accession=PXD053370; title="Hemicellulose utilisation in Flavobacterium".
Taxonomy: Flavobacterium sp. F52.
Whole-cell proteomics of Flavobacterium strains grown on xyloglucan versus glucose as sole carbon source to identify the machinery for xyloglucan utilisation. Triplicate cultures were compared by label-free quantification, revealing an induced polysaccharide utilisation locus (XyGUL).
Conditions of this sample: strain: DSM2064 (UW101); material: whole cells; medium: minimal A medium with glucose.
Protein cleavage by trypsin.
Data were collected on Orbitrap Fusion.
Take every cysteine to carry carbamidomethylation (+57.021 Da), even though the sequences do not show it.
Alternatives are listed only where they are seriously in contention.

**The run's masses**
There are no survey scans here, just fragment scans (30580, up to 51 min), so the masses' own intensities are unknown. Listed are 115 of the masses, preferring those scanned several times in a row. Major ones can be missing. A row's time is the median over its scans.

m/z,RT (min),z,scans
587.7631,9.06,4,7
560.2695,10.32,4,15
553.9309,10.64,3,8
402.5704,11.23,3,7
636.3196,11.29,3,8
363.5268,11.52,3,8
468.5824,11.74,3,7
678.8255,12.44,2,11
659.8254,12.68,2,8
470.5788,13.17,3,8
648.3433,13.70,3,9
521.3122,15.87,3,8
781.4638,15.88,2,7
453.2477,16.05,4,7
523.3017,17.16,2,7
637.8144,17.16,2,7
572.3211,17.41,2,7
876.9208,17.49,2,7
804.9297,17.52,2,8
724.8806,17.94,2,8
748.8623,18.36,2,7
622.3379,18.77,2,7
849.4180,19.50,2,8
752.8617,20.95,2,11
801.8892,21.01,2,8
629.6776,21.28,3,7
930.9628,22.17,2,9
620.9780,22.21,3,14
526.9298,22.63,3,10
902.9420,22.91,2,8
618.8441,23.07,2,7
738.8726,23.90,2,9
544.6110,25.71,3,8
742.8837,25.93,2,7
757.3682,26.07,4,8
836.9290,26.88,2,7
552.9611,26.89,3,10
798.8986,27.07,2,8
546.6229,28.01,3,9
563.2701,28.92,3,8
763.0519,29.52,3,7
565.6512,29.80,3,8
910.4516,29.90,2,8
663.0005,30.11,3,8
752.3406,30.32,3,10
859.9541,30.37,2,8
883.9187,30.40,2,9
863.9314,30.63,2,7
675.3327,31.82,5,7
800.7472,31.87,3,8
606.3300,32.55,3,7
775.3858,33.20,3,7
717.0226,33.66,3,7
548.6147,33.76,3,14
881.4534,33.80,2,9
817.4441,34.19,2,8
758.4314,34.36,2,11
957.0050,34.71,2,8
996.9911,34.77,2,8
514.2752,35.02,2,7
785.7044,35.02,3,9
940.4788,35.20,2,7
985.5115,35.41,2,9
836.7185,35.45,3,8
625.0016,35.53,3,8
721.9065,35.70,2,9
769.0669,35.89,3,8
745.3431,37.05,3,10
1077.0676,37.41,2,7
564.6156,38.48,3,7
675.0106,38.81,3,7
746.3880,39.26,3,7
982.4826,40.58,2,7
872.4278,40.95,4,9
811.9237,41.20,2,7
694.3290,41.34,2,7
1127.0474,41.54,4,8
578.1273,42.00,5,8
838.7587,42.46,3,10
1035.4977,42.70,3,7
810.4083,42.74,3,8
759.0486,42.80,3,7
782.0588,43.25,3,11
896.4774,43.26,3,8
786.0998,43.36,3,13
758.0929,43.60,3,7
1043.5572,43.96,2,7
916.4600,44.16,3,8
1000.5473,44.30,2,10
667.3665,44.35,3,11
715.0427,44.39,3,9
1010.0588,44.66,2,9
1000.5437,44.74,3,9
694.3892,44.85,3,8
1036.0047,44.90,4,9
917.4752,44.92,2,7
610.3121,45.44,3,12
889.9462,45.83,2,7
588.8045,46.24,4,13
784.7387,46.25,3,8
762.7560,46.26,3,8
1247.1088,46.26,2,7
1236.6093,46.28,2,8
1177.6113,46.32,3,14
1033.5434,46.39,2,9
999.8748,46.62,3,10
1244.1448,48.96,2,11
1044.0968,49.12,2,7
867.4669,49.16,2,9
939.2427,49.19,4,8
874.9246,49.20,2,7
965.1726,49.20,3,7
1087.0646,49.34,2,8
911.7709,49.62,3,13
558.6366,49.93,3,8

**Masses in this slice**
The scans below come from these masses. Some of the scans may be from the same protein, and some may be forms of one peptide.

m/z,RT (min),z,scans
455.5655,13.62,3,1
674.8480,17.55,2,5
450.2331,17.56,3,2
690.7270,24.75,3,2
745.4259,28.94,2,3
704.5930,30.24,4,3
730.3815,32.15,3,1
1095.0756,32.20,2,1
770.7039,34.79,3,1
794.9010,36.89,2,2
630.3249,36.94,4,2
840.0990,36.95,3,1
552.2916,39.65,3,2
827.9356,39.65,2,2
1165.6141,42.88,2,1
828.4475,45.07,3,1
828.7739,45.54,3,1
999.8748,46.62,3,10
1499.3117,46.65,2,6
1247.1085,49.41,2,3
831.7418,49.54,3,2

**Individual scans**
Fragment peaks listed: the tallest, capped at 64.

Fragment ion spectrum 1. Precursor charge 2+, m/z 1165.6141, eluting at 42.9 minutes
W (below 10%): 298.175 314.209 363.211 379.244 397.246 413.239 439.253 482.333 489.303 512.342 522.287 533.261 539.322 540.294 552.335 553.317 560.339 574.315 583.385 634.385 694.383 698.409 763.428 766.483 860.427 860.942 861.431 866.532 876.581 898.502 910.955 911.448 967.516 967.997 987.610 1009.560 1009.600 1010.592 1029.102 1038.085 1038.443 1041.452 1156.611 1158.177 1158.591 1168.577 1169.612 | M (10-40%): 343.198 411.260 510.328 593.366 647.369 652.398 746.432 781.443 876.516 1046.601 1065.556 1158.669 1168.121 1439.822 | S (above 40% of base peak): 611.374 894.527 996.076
Peak identities:
| m/z | ion |
|---|---|
| 533.261 | y5 |
| 1038.443 | y9 |
| 860.427 | y16²⁺ |
| 910.955 | y17²⁺ +T |
| 1065.556 | y20²⁺ +PVL |
| 298.175 | b3 +LSP |
| 397.246 | b4 +V |
| 510.328 | b5 +L |
| 611.374 | b6 +T |
| 1009.600 | b10 |
| 593.366 | b6-H2O |
| 482.333 | a5 |
| 1156.611 | p-H2O²⁺ |
| 314.209 | int. VLT |
| 411.260 | int. PVLT |
| 413.239 | int. LTPT |
Leading candidate: LSPVLTPTSIGLLDNFEGNSQK
ID confidence: strong, 90%
From: Anti-sigma-K factor rskA (BB050_03688, A0AAC9D367, Flavobacterium anhuiense)

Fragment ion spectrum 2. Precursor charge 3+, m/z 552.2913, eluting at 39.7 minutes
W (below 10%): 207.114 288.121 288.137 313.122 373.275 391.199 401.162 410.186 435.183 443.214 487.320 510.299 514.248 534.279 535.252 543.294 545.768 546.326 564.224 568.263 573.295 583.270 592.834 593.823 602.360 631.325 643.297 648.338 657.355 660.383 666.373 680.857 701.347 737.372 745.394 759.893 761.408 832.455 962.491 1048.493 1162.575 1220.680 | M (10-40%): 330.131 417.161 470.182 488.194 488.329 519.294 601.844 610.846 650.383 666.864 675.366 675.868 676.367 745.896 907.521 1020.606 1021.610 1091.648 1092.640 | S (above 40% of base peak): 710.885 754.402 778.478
Peak identities:
| m/z | ion |
|---|---|
| 373.275 | y3 +LLK |
| 487.320 | y4 +N |
| 650.383 | y5 +Y |
| 778.478 | y6 +K |
| 907.521 | y7 +E |
| 1020.606 | y8 +L |
| 1091.648 | y9 +A |
| 546.326 | y9²⁺ |
| 1220.680 | y10 +E |
| 610.846 | y10²⁺ |
| 675.366 | y11²⁺ +E |
| 710.885 | y12²⁺ +A |
| 754.402 | y13²⁺ +S |
| 435.183 | b4 |
| 564.224 | b5 +E |
| 601.844 | y10-H2O²⁺ |
| 745.394 | y13-H2O²⁺ |
| 745.896 | y13-NH3²⁺ |
| 288.137 | b3-H2O |
| 207.114 | a2 |
| 330.131 | int. AEE |
| 401.162 | int. AEEA |
| 417.161 | int. SAEE |
| 443.214 | int. EEAL |
| 519.294 | int. KYNL |
| 535.252 | int. EKYN |
| 675.868 | y11²⁺ M+1 |
| 676.367 | y11²⁺ M+2 |
| 1021.610 | y8 M+1 |
Leading candidate: FSAEEALEKYNLLK
ID confidence: very strong, 99%

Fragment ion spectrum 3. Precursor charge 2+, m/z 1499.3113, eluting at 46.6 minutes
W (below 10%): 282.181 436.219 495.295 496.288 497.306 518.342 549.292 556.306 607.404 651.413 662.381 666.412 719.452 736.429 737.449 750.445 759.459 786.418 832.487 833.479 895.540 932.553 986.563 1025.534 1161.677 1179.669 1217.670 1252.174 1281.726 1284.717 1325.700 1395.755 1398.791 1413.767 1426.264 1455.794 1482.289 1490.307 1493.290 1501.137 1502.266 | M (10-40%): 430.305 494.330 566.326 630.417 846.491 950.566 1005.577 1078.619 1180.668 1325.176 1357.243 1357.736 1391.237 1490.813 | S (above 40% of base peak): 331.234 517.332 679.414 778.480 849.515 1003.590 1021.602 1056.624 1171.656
Peak identities:
| m/z | ion |
|---|---|
| 331.234 | y3 +LAK |
| 430.305 | y4 +V |
| 517.332 | y5 +S |
| 630.417 | y6 +I |
| 759.459 | y7 +E |
| 846.491 | y8 +S |
| 1056.624 | y10 +PL |
| 1171.656 | y11 +D |
| 1284.717 | y12 +I |
| 1398.791 | y13 +N |
| 1455.794 | y14 +G |
| 1252.174 | y25²⁺ |
| 1357.243 | y27²⁺ +PI |
| 1413.767 | y28²⁺ +I |
| 495.295 | b5 |
| 566.326 | b6 +A |
| 679.414 | b7 +I |
| 778.480 | b8 +V |
| 849.515 | b9 +A |
| 950.566 | b10 +T |
| 1021.602 | b11 +A |
| 1078.619 | b12 +G |
| 1179.669 | b13 +T |
| 1395.755 | b15 +TD |
| 549.292 | b6-NH3 |
| 662.381 | b7-NH3 |
| 832.487 | b9-NH3 |
| 932.553 | b10-H2O |
| 1003.590 | b11-H2O |
| 1161.677 | b13-H2O |
| 651.413 | a7 |
| 1490.307 | p-H2O²⁺ |
| 1490.813 | p-NH3²⁺ |
| 282.181 | int. PIA |
| 494.330 | int. PIAIV |
| 1357.736 | y27²⁺ M+1 |
Leading candidate: GNIPIAIVATAGTTDFGNIDPLSEISVLAK
ID confidence: very strong, 99%

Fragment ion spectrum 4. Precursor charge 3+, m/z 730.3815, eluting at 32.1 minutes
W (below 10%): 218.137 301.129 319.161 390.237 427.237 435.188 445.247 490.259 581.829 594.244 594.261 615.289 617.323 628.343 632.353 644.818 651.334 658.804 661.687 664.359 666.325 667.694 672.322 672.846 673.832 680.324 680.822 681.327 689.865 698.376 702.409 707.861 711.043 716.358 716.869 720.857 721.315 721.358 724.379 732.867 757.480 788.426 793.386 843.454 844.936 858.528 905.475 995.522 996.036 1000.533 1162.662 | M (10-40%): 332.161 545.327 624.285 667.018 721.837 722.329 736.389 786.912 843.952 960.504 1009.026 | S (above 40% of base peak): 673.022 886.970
Peak identities:
| m/z | ion |
|---|---|
| 390.237 | y3 +KDK |
| 632.353 | y5 +EI |
| 651.334 | y12²⁺ |
| 736.389 | y14²⁺ +GL |
| 786.912 | y15²⁺ +T |
| 843.454 | y16²⁺ +I |
| 886.970 | y17²⁺ +S |
| 960.504 | y18²⁺ +F |
| 1009.026 | y19²⁺ +P |
| 673.022 | y19³⁺ |
| 617.323 | b6 |
| 672.322 | b14²⁺ |
| 1000.533 | y19-NH3²⁺ |
| 724.379 | p-H2O³⁺ |
| 332.161 | int. PFS |
| 843.952 | y16²⁺ M+1 |
Leading candidate: TAPFSITGLSSGSHTIEIKDK
ID confidence: very strong, 99%

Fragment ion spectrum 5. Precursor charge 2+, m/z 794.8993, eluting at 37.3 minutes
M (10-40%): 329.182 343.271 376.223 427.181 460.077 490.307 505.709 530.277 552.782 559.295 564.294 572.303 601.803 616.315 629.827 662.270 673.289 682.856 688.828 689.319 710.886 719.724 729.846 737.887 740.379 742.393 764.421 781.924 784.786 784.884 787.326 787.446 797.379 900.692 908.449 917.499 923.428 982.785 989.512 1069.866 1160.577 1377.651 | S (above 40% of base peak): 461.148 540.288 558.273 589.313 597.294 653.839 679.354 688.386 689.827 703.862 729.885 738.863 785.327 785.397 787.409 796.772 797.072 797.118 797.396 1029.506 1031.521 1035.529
Peak identities:
| m/z | ion |
|---|---|
| 589.313 | y5 |
| 688.386 | y6 +V |
| 787.446 | y7 +V |
| 1031.521 | y9 +DE |
| 1160.577 | y10 +E |
| 688.828 | y12²⁺ +DT |
| 558.273 | b5 |
| 572.303 | y5-NH3 |
| 729.846 | y13-NH3²⁺ |
| 530.277 | a5 |
Leading candidate: IVDTEDEVVDVLDK
ID confidence: strong, 90%

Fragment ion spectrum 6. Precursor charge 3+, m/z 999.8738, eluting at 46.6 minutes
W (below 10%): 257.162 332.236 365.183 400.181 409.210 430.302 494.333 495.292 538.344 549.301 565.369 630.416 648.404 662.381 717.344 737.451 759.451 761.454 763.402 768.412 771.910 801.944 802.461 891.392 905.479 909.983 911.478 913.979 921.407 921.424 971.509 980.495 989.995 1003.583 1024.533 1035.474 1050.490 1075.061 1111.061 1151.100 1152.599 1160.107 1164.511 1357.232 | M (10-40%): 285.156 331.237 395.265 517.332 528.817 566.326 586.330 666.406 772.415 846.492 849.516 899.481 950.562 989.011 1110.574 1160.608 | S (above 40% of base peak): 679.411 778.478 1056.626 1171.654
The same neutral mass as scan 3, in a different charge state and at about the same time. The peaks in common include scan 3's y4, y5, y6, y7, y8, y10, y11 and y27²⁺.
Peak identities:
| m/z | ion |
|---|---|
| 331.237 | y3 +LAK |
| 430.302 | y4 +V |
| 517.332 | y5 +S |
| 630.416 | y6 +I |
| 759.451 | y7 +E |
| 846.492 | y8 +S |
| 1056.626 | y10 +PL |
| 528.817 | y10²⁺ |
| 1171.654 | y11 +D |
| 586.330 | y11²⁺ |
| 801.944 | y15²⁺ |
| 909.983 | y17²⁺ +TD |
| 989.011 | y19²⁺ +GT |
| 1024.533 | y20²⁺ +A |
| 1075.061 | y21²⁺ +T |
| 1110.574 | y22²⁺ +A |
| 1160.107 | y23²⁺ +V |
| 1357.232 | y27²⁺ |
| 285.156 | b3 +GNI |
| 495.292 | b5 +PI |
| 566.326 | b6 +A |
| 679.411 | b7 +I |
| 778.478 | b8 +V |
| 849.516 | b9 +A |
| 950.562 | b10 +T |
| 980.495 | y19-NH3²⁺ |
| 1151.100 | y23-H2O²⁺ |
| 365.183 | b4-NH3 |
| 549.301 | b6-NH3 |
| 662.381 | b7-NH3 |
| 761.454 | b8-NH3 |
| 1003.583 | b11-H2O |
| 257.162 | a3 |
| 395.265 | int. IPIA |
| 400.181 | int. GNID |
| 494.333 | int. PIAIV |
| 565.369 | int. PIAIVA |
Leading candidate: GNIPIAIVATAGTTDFGNIDPLSEISVLAK
ID confidence: very strong, 99%

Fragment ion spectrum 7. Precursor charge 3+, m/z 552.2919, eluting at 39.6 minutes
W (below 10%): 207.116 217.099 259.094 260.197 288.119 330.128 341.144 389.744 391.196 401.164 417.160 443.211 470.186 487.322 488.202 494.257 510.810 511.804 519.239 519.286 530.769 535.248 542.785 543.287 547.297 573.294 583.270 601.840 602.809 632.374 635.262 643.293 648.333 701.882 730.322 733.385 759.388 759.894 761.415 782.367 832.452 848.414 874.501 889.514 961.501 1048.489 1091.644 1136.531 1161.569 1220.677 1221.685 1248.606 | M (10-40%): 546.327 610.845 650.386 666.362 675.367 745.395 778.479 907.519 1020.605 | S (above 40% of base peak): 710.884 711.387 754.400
Same precursor as scan 2 and at about the same time. Recurring here: scan 2's y8, y9, y9²⁺, y10, y10²⁺, y11²⁺, y12²⁺ and y13²⁺.
Peak identities:
| m/z | ion |
|---|---|
| 260.197 | y2 +LK |
| 487.322 | y4 +NL |
| 650.386 | y5 +Y |
| 778.479 | y6 +K |
| 389.744 | y6²⁺ |
| 907.519 | y7 +E |
| 1020.605 | y8 +L |
| 510.810 | y8²⁺ |
| 1091.644 | y9 +A |
| 546.327 | y9²⁺ |
| 1220.677 | y10 +E |
| 610.845 | y10²⁺ |
| 675.367 | y11²⁺ +E |
| 710.884 | y12²⁺ +A |
| 754.400 | y13²⁺ +S |
| 635.262 | b6 |
| 889.514 | y7-H2O |
| 601.840 | y10-H2O²⁺ |
| 666.362 | y11-H2O²⁺ |
| 701.882 | y12-H2O²⁺ |
| 745.395 | y13-H2O²⁺ |
| 217.099 | b2-H2O |
| 259.094 | int. EE |
| 288.119 | int. SAE |
| 330.128 | int. AEE |
| 391.196 | int. YNL |
| 401.164 | int. AEEA |
| 417.160 | int. SAEE |
| 443.211 | int. EEAL |
| 519.286 | int. KYNL |
| 535.248 | int. EKYN |
| 711.387 | y12²⁺ M+1 |
| 1221.685 | y10 M+1 |
Leading candidate: FSAEEALEKYNLLK
ID confidence: very strong, 99%

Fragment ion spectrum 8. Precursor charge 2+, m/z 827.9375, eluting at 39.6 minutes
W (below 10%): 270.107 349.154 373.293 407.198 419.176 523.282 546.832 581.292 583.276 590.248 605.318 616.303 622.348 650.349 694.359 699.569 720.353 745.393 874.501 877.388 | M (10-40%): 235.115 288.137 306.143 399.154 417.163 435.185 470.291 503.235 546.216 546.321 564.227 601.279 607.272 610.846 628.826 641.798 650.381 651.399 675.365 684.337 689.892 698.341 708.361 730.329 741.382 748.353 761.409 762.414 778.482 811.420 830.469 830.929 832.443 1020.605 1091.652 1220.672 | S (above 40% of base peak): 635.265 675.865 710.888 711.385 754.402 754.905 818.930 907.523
The same neutral mass as scan 7, in a different charge state and at about the same time. Shared peaks include that scan's y8, y9, y9²⁺, y10, y10²⁺, y11²⁺, y12²⁺ and y13²⁺.
Peak identities:
| m/z | ion |
|---|---|
| 650.381 | y5 |
| 778.482 | y6 +K |
| 907.523 | y7 +E |
| 1020.605 | y8 +L |
| 1091.652 | y9 +A |
| 546.321 | y9²⁺ |
| 1220.672 | y10 +E |
| 610.846 | y10²⁺ |
| 675.365 | y11²⁺ +E |
| 710.888 | y12²⁺ +A |
| 754.402 | y13²⁺ +S |
| 306.143 | b3 +FSA |
| 435.185 | b4 +E |
| 564.227 | b5 +E |
| 635.265 | b6 +A |
| 748.353 | b7 +L |
| 877.388 | b8 +E |
| 641.798 | b11²⁺ +KYN |
| 698.341 | b12²⁺ +L |
| 470.291 | y4-NH3 |
| 745.393 | y13-H2O²⁺ |
| 288.137 | b3-H2O |
| 546.216 | b5-H2O |
| 730.329 | b7-H2O |
| 607.272 | a6 |
| 720.353 | a7 |
| 818.930 | p-H2O²⁺ |
| 417.163 | int. SAEE |
| 675.865 | y11²⁺ M+1 |
| 711.385 | y12²⁺ M+1 |
| 754.905 | y13²⁺ M+1 |
Leading candidate: FSAEEALEKYNLLK
ID confidence: very strong, 99%

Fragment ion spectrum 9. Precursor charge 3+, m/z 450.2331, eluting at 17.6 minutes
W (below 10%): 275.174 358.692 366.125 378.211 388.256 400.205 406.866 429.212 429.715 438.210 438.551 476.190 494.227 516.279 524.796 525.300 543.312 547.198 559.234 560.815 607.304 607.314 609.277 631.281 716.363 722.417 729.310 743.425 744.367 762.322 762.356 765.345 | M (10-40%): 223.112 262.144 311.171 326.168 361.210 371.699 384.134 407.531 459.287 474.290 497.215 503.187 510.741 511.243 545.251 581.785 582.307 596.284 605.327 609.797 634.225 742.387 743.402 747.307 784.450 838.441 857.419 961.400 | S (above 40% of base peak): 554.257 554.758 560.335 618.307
Peak identities:
| m/z | ion |
|---|---|
| 262.144 | y2 +DK |
| 361.210 | y3 +V |
| 474.290 | y4 +L |
| 605.327 | y5 +M |
| 742.387 | y6 +H |
| 371.699 | y6²⁺ |
| 857.419 | y7 +D |
| 429.212 | y7²⁺ |
| 510.741 | y8²⁺ +Y |
| 554.257 | y9²⁺ +S |
| 618.307 | y10²⁺ +K |
| 607.304 | b5 |
| 744.367 | b6 +H |
| 438.210 | b7²⁺ +M |
| 545.251 | y9-H2O²⁺ |
| 609.797 | y10-NH3²⁺ |
| 384.134 | int. DHM |
| 494.227 | int. KSYD |
| 497.215 | int. DHML |
| 503.187 | int. SYDH |
| 547.198 | int. YDHM |
| 429.715 | y7²⁺ M+1 |
| 511.243 | y8²⁺ M+1 |
| 554.758 | y9²⁺ M+1 |
Leading candidate: LKSYDHMLVDK
ID confidence: very strong, 99%
From: Small ribosomal subunit protein uS10 (rpsJ, A0ABY0LZJ7, Flavobacterium anhuiense)

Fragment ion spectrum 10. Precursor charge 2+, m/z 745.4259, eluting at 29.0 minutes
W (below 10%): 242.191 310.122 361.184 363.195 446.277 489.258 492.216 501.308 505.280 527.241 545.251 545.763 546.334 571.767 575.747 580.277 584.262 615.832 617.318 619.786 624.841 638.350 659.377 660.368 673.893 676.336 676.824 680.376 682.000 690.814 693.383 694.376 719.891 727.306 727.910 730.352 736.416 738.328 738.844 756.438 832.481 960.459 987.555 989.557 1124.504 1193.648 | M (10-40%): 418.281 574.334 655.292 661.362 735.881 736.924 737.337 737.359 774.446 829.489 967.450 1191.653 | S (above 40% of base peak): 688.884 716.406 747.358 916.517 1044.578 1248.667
Peak identities:
| m/z | ion |
|---|---|
| 501.308 | y5 |
| 659.377 | y7 +GT |
| 716.406 | y8 +G |
| 829.489 | y9 +I |
| 916.517 | y10 +S |
| 987.555 | y11 +A |
| 1044.578 | y12 +G |
| 1191.653 | y13 +F |
| 1248.667 | y14 +G |
| 624.841 | y14²⁺ |
| 688.884 | y15²⁺ +K |
| 242.191 | b2 +LK |
| 446.277 | b4 +GF |
| 574.334 | b6 +GA |
| 661.362 | b7 +S |
| 774.446 | b8 +I |
| 989.557 | b11 +GGT |
| 615.832 | y14-H2O²⁺ |
| 680.376 | y15-NH3²⁺ |
| 756.438 | b8-H2O |
| 418.281 | a4 |
| 736.416 | p-H2O²⁺ |
| 736.924 | p-NH3²⁺ |
Leading candidate: LKGFGASIGGTGLVGR
ID confidence: very strong, 99%

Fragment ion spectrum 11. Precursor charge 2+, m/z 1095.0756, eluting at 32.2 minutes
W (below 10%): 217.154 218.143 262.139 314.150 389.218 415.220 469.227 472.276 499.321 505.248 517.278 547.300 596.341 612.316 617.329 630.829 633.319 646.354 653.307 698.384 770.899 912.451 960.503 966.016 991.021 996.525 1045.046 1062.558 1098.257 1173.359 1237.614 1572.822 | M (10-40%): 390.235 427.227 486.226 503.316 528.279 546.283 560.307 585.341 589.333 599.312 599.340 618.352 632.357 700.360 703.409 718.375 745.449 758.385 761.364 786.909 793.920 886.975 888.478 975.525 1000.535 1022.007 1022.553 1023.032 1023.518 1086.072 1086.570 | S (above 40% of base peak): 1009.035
The same neutral mass as scan 4, at another charge and at about the same time. The peaks in common include scan 4's b6, y3, y5, y15²⁺, y17²⁺, y18²⁺ and y19²⁺.
Peak identities:
| m/z | ion |
|---|---|
| 262.139 | y2 +DK |
| 390.235 | y3 +K |
| 503.316 | y4 +I |
| 632.357 | y5 +E |
| 745.449 | y6 +I |
| 1572.822 | y15 |
| 786.909 | y15²⁺ |
| 886.975 | y17²⁺ +SI |
| 960.503 | y18²⁺ +F |
| 1009.035 | y19²⁺ +P |
| 617.329 | b6 |
| 718.375 | b7 +T |
| 888.478 | b9 +GL |
| 975.525 | b10 +S |
| 1062.558 | b11 +S |
| 1022.007 | b20²⁺ |
| 1000.535 | y19-NH3²⁺ |
| 486.226 | b5-H2O |
| 599.312 | b6-H2O |
| 700.360 | b7-H2O |
| 589.333 | a6 |
| 1086.072 | p-H2O²⁺ |
| 1086.570 | p-NH3²⁺ |
Leading candidate: TAPFSITGLSSGSHTIEIKDK
ID confidence: very strong, 99%

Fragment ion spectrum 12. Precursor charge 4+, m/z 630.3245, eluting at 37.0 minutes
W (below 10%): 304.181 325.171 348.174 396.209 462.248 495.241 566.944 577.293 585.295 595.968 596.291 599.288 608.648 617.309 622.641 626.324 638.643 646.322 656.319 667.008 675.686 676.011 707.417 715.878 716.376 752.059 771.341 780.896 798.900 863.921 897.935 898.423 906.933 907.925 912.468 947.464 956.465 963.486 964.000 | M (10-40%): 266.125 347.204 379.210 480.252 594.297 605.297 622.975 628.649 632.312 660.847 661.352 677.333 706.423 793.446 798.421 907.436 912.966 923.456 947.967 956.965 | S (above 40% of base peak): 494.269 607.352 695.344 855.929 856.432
Peak identities:
| m/z | ion |
|---|---|
| 347.204 | y3 +ATR |
| 494.269 | y4 +F |
| 607.352 | y5 +L |
| 304.181 | y5²⁺ |
| 706.423 | y6 +V |
| 793.446 | y7 +S |
| 660.847 | y11²⁺ |
| 798.421 | y13²⁺ +FQ |
| 855.929 | y14²⁺ +D |
| 912.468 | y15²⁺ +I |
| 608.648 | y15³⁺ |
| 266.125 | b2 +HQ |
| 379.210 | b3 +I |
| 480.252 | b4 +T |
| 594.297 | b5 +N |
| 695.344 | b6 +T |
| 348.174 | b6²⁺ |
| 923.456 | b8 +ID |
| 906.933 | b15²⁺ |
| 956.465 | b16²⁺ +V |
| 675.686 | b17³⁺ +L |
| 715.878 | y12-H2O²⁺ |
| 716.376 | y12-NH3²⁺ |
| 462.248 | b4-H2O |
| 677.333 | b6-H2O |
| 396.209 | b7-NH3²⁺ |
| 897.935 | b15-H2O²⁺ |
| 898.423 | b15-NH3²⁺ |
| 947.464 | b16-H2O²⁺ |
| 947.967 | b16-NH3²⁺ |
| 661.352 | y11²⁺ M+1 |
| 856.432 | y14²⁺ M+1 |
| 907.436 | b15²⁺ M+1 |
| 912.966 | y15²⁺ M+1 |
| 956.965 | b16²⁺ M+1 |
Leading candidate: HQITNTIDFQHKDFSVLFATR
ID confidence: very strong, 99%

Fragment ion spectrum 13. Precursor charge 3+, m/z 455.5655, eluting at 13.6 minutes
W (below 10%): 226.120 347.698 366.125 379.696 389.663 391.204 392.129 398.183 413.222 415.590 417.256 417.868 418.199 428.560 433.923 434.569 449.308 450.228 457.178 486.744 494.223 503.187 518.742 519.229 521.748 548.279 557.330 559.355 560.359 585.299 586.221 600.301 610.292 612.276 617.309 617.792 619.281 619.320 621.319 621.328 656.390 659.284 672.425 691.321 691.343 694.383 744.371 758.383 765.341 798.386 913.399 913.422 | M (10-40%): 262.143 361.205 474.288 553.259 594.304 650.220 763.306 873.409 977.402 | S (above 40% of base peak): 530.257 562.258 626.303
Against scan 9, the neutral mass is about 16.00 Da heavier. Recurring here: that scan's b6, y2, y3 and y4. Shifted by that mass, divided by the ion's charge: that scan's y5 to 621.328, y6 to 758.383, y6²⁺ to 379.696, y7 to 873.409, y8²⁺ to 518.742.
Peak identities:
| m/z | ion |
|---|---|
| 262.143 | y2 +DK |
| 361.205 | y3 +V |
| 474.288 | y4 +L |
| 621.328 | y5 +M[Oxidation] |
| 758.383 | y6 +H |
| 379.696 | y6²⁺ |
| 873.409 | y7 +D |
| 518.742 | y8²⁺ +Y |
| 562.258 | y9²⁺ +S |
| 626.303 | y10²⁺ +K |
| 744.371 | b6 |
| 557.330 | y5-CH4SO |
| 694.383 | y6-CH4SO |
| 347.698 | y6-CH4SO²⁺ |
| 486.744 | y8-CH4SO²⁺ |
| 530.257 | y9-CH4SO²⁺ |
| 553.259 | y9-H2O²⁺ |
| 594.304 | y10-CH4SO²⁺ |
| 617.309 | y10-H2O²⁺ |
| 617.792 | y10-NH3²⁺ |
| 398.183 | int. HM[Oxidation]L |
| 494.223 | int. KSYD |
| 503.187 | int. SYDH |
Leading candidate: LKSYDHM[Oxidation]LVDK
ID confidence: very strong, 99%
From: Small ribosomal subunit protein uS10 (rpsJ, A0ABY0LZJ7, Flavobacterium anhuiense)

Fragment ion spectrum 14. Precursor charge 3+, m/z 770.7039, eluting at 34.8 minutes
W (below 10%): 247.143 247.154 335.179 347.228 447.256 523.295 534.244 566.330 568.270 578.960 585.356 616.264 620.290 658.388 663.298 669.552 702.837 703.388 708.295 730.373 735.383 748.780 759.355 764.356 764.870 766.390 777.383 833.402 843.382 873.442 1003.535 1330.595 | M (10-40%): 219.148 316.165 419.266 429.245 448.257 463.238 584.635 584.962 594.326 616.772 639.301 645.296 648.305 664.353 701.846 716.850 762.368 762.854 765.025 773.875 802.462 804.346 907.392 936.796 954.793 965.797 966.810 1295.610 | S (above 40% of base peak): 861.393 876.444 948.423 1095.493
Peak identities:
| m/z | ion |
|---|---|
| 347.228 | y3 +SLK |
| 703.388 | y6 +IQD |
| 802.462 | y7 +V |
| 523.295 | y9²⁺ +DK |
| 833.402 | y14²⁺ |
| 645.296 | b5 |
| 907.392 | b7 +FD |
| 804.346 | b13²⁺ |
| 765.025 | p-NH3³⁺ |
Leading candidate: MRLEDFDNDEDKVIQDSLK
ID confidence: strong, 90%
Apparently also in the isolation window: FVSIFSPTESGADGK [z=2] - b2 247.143, b4 447.256, b5 594.326, y9 861.393, y10 948.423, y11 1095.493, y13 1295.610

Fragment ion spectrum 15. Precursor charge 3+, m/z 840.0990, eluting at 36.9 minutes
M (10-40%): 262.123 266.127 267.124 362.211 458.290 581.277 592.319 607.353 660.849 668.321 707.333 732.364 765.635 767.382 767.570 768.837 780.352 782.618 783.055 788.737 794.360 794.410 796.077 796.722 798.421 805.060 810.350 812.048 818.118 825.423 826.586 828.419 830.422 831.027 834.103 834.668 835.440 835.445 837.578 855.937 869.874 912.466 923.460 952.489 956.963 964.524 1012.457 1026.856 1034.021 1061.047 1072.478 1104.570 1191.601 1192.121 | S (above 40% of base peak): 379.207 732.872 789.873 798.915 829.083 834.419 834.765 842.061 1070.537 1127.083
The same neutral mass as scan 12, at another charge and at about the same time. Shared peaks include scan 12's b2, b3, b8, y5, y11²⁺, y13²⁺, y14²⁺ and y15²⁺.
Peak identities:
| m/z | ion |
|---|---|
| 607.353 | y5 |
| 592.319 | y10²⁺ |
| 660.849 | y11²⁺ +H |
| 798.421 | y13²⁺ +FQ |
| 855.937 | y14²⁺ +D |
| 912.466 | y15²⁺ +I |
| 1127.083 | y19²⁺ |
| 794.410 | y20³⁺ +Q |
| 266.127 | b2 +HQ |
| 379.207 | b3 +I |
| 923.460 | b8 |
| 1070.537 | b9 +F |
| 668.321 | b11²⁺ +QH |
| 732.364 | b12²⁺ +K |
| 789.873 | b13²⁺ +D |
| 834.103 | p-H2O³⁺ |
| 834.419 | p-NH3³⁺ |
Leading candidate: HQITNTIDFQHKDFSVLFATR
ID confidence: very strong, 99%

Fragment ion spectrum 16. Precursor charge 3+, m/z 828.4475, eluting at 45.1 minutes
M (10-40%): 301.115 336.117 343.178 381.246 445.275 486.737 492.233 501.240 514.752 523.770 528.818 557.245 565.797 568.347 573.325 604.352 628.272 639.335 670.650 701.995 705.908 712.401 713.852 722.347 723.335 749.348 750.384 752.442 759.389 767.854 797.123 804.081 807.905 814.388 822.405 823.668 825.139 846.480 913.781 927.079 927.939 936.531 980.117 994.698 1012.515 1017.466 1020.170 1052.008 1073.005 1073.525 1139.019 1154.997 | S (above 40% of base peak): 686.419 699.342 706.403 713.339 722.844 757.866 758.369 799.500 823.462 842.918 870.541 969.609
Peak identities:
| m/z | ion |
|---|---|
| 445.275 | y4 |
| 686.419 | y6 +LQ |
| 799.500 | y7 +L |
| 870.541 | y8 +A |
| 969.609 | y9 +V |
| 705.908 | y13²⁺ |
| 486.737 | b9²⁺ |
| 1073.525 | b10 +T |
| 722.347 | b13²⁺ +PSW |
| 757.866 | b14²⁺ +A |
| 842.918 | b16²⁺ +VA |
| 713.339 | b13-H2O²⁺ |
| 749.348 | b14-NH3²⁺ |
| 301.115 | int. ADN |
| 758.369 | b14²⁺ M+1 |
Leading candidate: LKPFEADNGTPSWAVALLQNIAK
ID confidence: strong, 90%

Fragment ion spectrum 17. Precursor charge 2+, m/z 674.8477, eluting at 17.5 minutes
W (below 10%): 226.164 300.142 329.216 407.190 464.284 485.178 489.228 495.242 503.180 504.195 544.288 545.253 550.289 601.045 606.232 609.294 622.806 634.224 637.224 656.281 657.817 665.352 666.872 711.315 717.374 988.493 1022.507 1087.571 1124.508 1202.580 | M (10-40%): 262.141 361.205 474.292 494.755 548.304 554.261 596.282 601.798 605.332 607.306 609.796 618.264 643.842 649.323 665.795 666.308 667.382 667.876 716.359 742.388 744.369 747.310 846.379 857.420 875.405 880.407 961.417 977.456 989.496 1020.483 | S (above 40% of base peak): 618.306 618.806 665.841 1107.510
The same neutral mass as scan 9, in a different charge state and at about the same time. Shared peaks include scan 9's y2, y3, y4, y5, y6, y7, y9²⁺ and y10²⁺.
Peak identities:
| m/z | ion |
|---|---|
| 262.141 | y2 +DK |
| 361.205 | y3 +V |
| 474.292 | y4 +L |
| 605.332 | y5 +M |
| 742.388 | y6 +H |
| 857.420 | y7 +D |
| 1020.483 | y8 +Y |
| 1107.510 | y9 +S |
| 554.261 | y9²⁺ |
| 618.306 | y10²⁺ +K |
| 329.216 | b3 +LKS |
| 607.306 | b5 +YD |
| 744.369 | b6 +H |
| 875.405 | b7 +M |
| 988.493 | b8 +L |
| 494.755 | b8²⁺ |
| 1087.571 | b9 +V |
| 544.288 | b9²⁺ |
| 1202.580 | b10 +D |
| 601.798 | b10²⁺ |
| 545.253 | y9-H2O²⁺ |
| 609.294 | y10-H2O²⁺ |
| 609.796 | y10-NH3²⁺ |
| 665.841 | p-H2O²⁺ |
| 618.806 | y10²⁺ M+1 |
Leading candidate: LKSYDHMLVDK
ID confidence: very strong, 99%
From: Small ribosomal subunit protein uS10 (rpsJ, A0ABY0LZJ7, Flavobacterium anhuiense)

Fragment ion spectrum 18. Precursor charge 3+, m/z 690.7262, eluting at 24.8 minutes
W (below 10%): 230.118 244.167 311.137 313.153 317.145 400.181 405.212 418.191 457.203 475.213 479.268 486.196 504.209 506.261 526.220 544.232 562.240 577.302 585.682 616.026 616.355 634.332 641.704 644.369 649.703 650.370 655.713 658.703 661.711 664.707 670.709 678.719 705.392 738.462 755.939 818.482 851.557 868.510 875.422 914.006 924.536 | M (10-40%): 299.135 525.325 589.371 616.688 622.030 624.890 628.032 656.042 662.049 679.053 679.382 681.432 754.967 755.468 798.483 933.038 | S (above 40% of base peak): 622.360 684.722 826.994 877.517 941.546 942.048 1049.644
Peak identities:
| m/z | ion |
|---|---|
| 244.167 | y2 +PK |
| 738.462 | y6 |
| 1049.644 | y9 +PTI |
| 525.325 | y9²⁺ |
| 589.371 | y10²⁺ +K |
| 624.890 | y11²⁺ +A |
| 681.432 | y12²⁺ +I |
| 754.967 | y13²⁺ +F |
| 798.483 | y14²⁺ +S |
| 826.994 | y15²⁺ +G |
| 877.517 | y16²⁺ +T |
| 941.546 | y17²⁺ +Q |
| 628.032 | y17³⁺ |
| 661.711 | y18³⁺ +T |
| 317.145 | b3 +STQ |
| 418.191 | b4 +T |
| 475.213 | b5 +G |
| 562.240 | b6 +S |
| 914.006 | b17²⁺ |
| 818.482 | y15-NH3²⁺ |
| 868.510 | y16-H2O²⁺ |
| 933.038 | y17-NH3²⁺ |
| 299.135 | b3-H2O |
| 400.181 | b4-H2O |
| 457.203 | b5-H2O |
| 544.232 | b6-H2O |
| 875.422 | b9-H2O |
| 684.722 | p-H2O³⁺ |
| 405.212 | int. GSFI |
| 479.268 | int. RPQP |
| 662.049 | y18³⁺ M+1 |
| 755.468 | y13²⁺ M+1 |
| 942.048 | y17²⁺ M+1 |
Leading candidate: STQTGSFIAKPTILRPQPK
ID confidence: very strong, 99%

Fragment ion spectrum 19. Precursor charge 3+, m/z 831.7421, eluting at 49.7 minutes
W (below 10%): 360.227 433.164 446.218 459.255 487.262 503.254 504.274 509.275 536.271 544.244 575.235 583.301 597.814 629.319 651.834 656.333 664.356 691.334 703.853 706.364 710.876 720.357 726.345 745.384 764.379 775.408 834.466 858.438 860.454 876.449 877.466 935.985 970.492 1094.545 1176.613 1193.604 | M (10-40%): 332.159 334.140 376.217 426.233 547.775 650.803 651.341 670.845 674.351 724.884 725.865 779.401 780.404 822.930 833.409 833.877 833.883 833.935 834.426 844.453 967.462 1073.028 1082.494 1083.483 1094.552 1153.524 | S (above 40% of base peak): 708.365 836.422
Peak identities:
| m/z | ion |
|---|---|
| 376.217 | y3 +TQK |
| 504.274 | y4 +Q |
| 651.341 | y5 +F |
| 708.365 | y6 +G |
| 779.401 | y7 +A |
| 836.422 | y8 +G |
| 967.462 | y9 +M |
| 1082.494 | y10 +D |
| 1153.524 | y11 +A |
| 650.803 | y12²⁺ +F |
| 775.408 | b7 |
| 876.449 | b8 +T |
| 1094.552 | b10 +FA |
| 1193.604 | b11 +V |
| 691.334 | y6-NH3 |
| 332.159 | b3-H2O |
| 629.319 | b6-H2O |
| 858.438 | b8-H2O |
| 334.140 | int. FAD |
| 426.233 | int. PLSQ |
| 674.351 | int. PLSQTF |
Leading candidate: YSVPLSQTFAVFADMGAGFQTQK
ID confidence: very strong, 99%

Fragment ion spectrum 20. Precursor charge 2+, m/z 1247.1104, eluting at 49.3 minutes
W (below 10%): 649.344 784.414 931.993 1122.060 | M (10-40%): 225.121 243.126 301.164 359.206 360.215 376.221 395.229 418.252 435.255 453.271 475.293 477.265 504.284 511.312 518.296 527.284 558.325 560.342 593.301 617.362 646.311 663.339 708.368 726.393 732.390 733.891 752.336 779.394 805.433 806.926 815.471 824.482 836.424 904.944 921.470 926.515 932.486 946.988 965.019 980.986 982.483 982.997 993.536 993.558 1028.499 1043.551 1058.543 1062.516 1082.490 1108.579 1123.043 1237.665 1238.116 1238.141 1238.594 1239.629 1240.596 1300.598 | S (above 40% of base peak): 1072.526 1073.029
Same neutral mass as scan 19, at another charge and at about the same time. The peaks in common include scan 19's y3, y6, y8 and y10.
Peak identities:
| m/z | ion |
|---|---|
| 376.221 | y3 +TQK |
| 708.368 | y6 +GFQ |
| 836.424 | y8 +GA |
| 1082.490 | y10 +DM |
| 1300.598 | y12 +FA |
| 1072.526 | y20²⁺ |
| 1122.060 | y21²⁺ +V |
| 1238.594 | p-NH3²⁺ |
| 527.284 | int. PLSQT |
| 1073.029 | y20²⁺ M+1 |
Leading candidate: YSVPLSQTFAVFADMGAGFQTQK
ID confidence: strong, 90%

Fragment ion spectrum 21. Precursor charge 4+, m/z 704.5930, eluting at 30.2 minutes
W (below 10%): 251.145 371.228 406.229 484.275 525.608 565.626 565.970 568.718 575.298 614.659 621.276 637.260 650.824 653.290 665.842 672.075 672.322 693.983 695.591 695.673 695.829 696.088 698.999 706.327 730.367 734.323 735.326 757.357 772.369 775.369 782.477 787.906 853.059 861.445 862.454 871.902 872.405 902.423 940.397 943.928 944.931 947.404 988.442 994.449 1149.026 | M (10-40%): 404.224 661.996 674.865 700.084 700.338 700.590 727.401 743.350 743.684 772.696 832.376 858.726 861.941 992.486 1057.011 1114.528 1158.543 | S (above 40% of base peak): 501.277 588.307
Peak identities:
| m/z | ion |
|---|---|
| 404.224 | y3 +TQR |
| 501.277 | y4 +P |
| 251.145 | y4²⁺ |
| 588.307 | y5 +S |
| 832.376 | y7 +ED |
| 947.404 | y8 +D |
| 621.276 | y10²⁺ +FF |
| 734.323 | y12²⁺ +PE |
| 988.442 | y16²⁺ |
| 735.326 | y18³⁺ +DL |
| 858.726 | y21³⁺ +ELQ |
| 371.228 | b3 +LKE |
| 727.401 | b6 +LQD |
| 674.865 | b11²⁺ |
| 787.906 | b13²⁺ +PE |
| 525.608 | b13³⁺ |
| 861.445 | b14²⁺ +F |
| 992.486 | b16²⁺ +FD |
| 661.996 | b16³⁺ |
| 1057.011 | b17²⁺ +E |
| 1114.528 | b18²⁺ +D |
| 743.350 | b18³⁺ |
| 772.369 | b19³⁺ +S |
| 1149.026 | b19-H2O²⁺ |
| 700.084 | p-H2O⁴⁺ |
| 700.338 | p-NH3⁴⁺ |
| 700.590 | p-NH3⁴⁺ M+1 |
| 743.684 | b18³⁺ M+1 |
| 861.941 | b14²⁺ M+1 |
Leading candidate: LKELQDLENKHPEFFDEDSPTQR
ID confidence: very strong, 99%

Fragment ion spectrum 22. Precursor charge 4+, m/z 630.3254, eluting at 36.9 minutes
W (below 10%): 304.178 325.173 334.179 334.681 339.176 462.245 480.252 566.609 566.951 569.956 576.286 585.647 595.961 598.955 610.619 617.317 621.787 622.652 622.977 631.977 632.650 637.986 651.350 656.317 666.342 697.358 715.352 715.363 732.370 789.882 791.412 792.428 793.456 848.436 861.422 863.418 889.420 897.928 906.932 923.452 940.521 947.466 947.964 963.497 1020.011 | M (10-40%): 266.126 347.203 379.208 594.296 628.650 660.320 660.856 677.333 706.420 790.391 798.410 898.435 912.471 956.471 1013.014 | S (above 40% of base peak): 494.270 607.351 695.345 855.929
Same neutral mass as scan 15, in a different charge state and at about the same time. Recurring here: that scan's b8, b12²⁺, b13²⁺, y5, y11²⁺, y13²⁺, y14²⁺ and y15²⁺.
Peak identities:
| m/z | ion |
|---|---|
| 347.203 | y3 +ATR |
| 494.270 | y4 +F |
| 607.351 | y5 +L |
| 304.178 | y5²⁺ |
| 706.420 | y6 +V |
| 793.456 | y7 +S |
| 940.521 | y8 +F |
| 660.856 | y11²⁺ +HKD |
| 798.410 | y13²⁺ +FQ |
| 855.929 | y14²⁺ +D |
| 912.471 | y15²⁺ +I |
| 1020.011 | y17²⁺ +NT |
| 266.126 | b2 +HQ |
| 379.208 | b3 +I |
| 480.252 | b4 +T |
| 594.296 | b5 +N |
| 695.345 | b6 +T |
| 923.452 | b8 +ID |
| 732.370 | b12²⁺ |
| 789.882 | b13²⁺ +D |
| 863.418 | b14²⁺ +F |
| 906.932 | b15²⁺ +S |
| 956.471 | b16²⁺ +V |
| 637.986 | b16³⁺ |
| 1013.014 | b17²⁺ +L |
| 462.245 | b4-H2O |
| 576.286 | b5-H2O |
| 677.333 | b6-H2O |
| 897.928 | b15-H2O²⁺ |
| 947.466 | b16-H2O²⁺ |
| 947.964 | b16-NH3²⁺ |
| 898.435 | b15-H2O²⁺ M+1 |
Leading candidate: HQITNTIDFQHKDFSVLFATR
ID confidence: very strong, 99%

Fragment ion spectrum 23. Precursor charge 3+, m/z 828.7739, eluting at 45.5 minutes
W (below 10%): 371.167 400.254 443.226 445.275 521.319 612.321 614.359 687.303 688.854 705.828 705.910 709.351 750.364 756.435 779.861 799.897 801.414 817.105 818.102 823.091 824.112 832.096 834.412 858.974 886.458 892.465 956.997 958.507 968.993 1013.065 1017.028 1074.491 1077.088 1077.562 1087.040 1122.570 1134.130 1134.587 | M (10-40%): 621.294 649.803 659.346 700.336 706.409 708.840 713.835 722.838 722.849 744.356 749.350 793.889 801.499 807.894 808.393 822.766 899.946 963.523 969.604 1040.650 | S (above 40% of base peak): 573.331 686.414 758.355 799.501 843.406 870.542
Compared with scan 16, the neutral mass is about 0.98 Da heavier. Shared peaks include scan 16's y4, y6, y7, y8, y9 and y13²⁺. Moved by the same mass, divided by the ion's charge: that scan's b10 to 1074.491, b13²⁺ to 722.838, b14²⁺ to 758.355, b16²⁺ to 843.406.
Peak identities:
| m/z | ion |
|---|---|
| 445.275 | y4 |
| 573.331 | y5 +Q |
| 686.414 | y6 +L |
| 799.501 | y7 +L |
| 400.254 | y7²⁺ |
| 870.542 | y8 +A |
| 969.604 | y9 +V |
| 1040.650 | y10 +A |
| 705.910 | y13²⁺ +PSW |
| 756.435 | y14²⁺ +T |
| 801.414 | b7 |
| 1074.491 | b10 +N[Deamidated]GT |
| 722.838 | b13²⁺ +PSW |
| 758.355 | b14²⁺ +A |
| 807.894 | b15²⁺ +V |
| 843.406 | b16²⁺ +A |
| 899.946 | b17²⁺ +L |
| 1077.562 | b20²⁺ +LQN |
| 621.294 | b12-NH3²⁺ |
| 713.835 | b13-H2O²⁺ |
| 749.350 | b14-H2O²⁺ |
| 834.412 | b16-H2O²⁺ |
| 822.766 | p-H2O³⁺ |
| 823.091 | p-NH3³⁺ |
| 808.393 | b15²⁺ M+1 |
Leading candidate: LKPFEADN[Deamidated]GTPSWAVALLQNIAK
ID confidence: strong, 95%

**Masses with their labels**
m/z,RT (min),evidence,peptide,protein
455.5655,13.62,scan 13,LKSYDHM[Oxidation]LVDK,rpsJ
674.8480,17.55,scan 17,LKSYDHMLVDK,rpsJ
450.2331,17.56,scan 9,LKSYDHMLVDK,rpsJ
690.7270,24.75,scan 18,STQTGSFIAKPTILRPQPK,-
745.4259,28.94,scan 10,LKGFGASIGGTGLVGR,-
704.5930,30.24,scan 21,LKELQDLENKHPEFFDEDSPTQR,-
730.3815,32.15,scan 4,TAPFSITGLSSGSHTIEIKDK,-
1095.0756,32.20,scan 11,TAPFSITGLSSGSHTIEIKDK,-
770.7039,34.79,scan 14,MRLEDFDNDEDKVIQDSLK,-
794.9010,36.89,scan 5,IVDTEDEVVDVLDK,-
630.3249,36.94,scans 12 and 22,HQITNTIDFQHKDFSVLFATR,-
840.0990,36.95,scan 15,HQITNTIDFQHKDFSVLFATR,-
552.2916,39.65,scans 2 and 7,FSAEEALEKYNLLK,-
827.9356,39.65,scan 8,FSAEEALEKYNLLK,-
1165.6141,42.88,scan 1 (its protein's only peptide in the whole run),LSPVLTPTSIGLLDNFEGNSQK,Anti-sigma-K factor rskA (A0AAC9D367) (rests on one peptide)
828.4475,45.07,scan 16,LKPFEADNGTPSWAVALLQNIAK,-
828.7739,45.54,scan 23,LKPFEADN[Deamidated]GTPSWAVALLQNIAK,-
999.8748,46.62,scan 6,GNIPIAIVATAGTTDFGNIDPLSEISVLAK,-
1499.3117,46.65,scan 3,GNIPIAIVATAGTTDFGNIDPLSEISVLAK,-
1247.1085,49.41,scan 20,YSVPLSQTFAVFADMGAGFQTQK,-
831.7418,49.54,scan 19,YSVPLSQTFAVFADMGAGFQTQK,-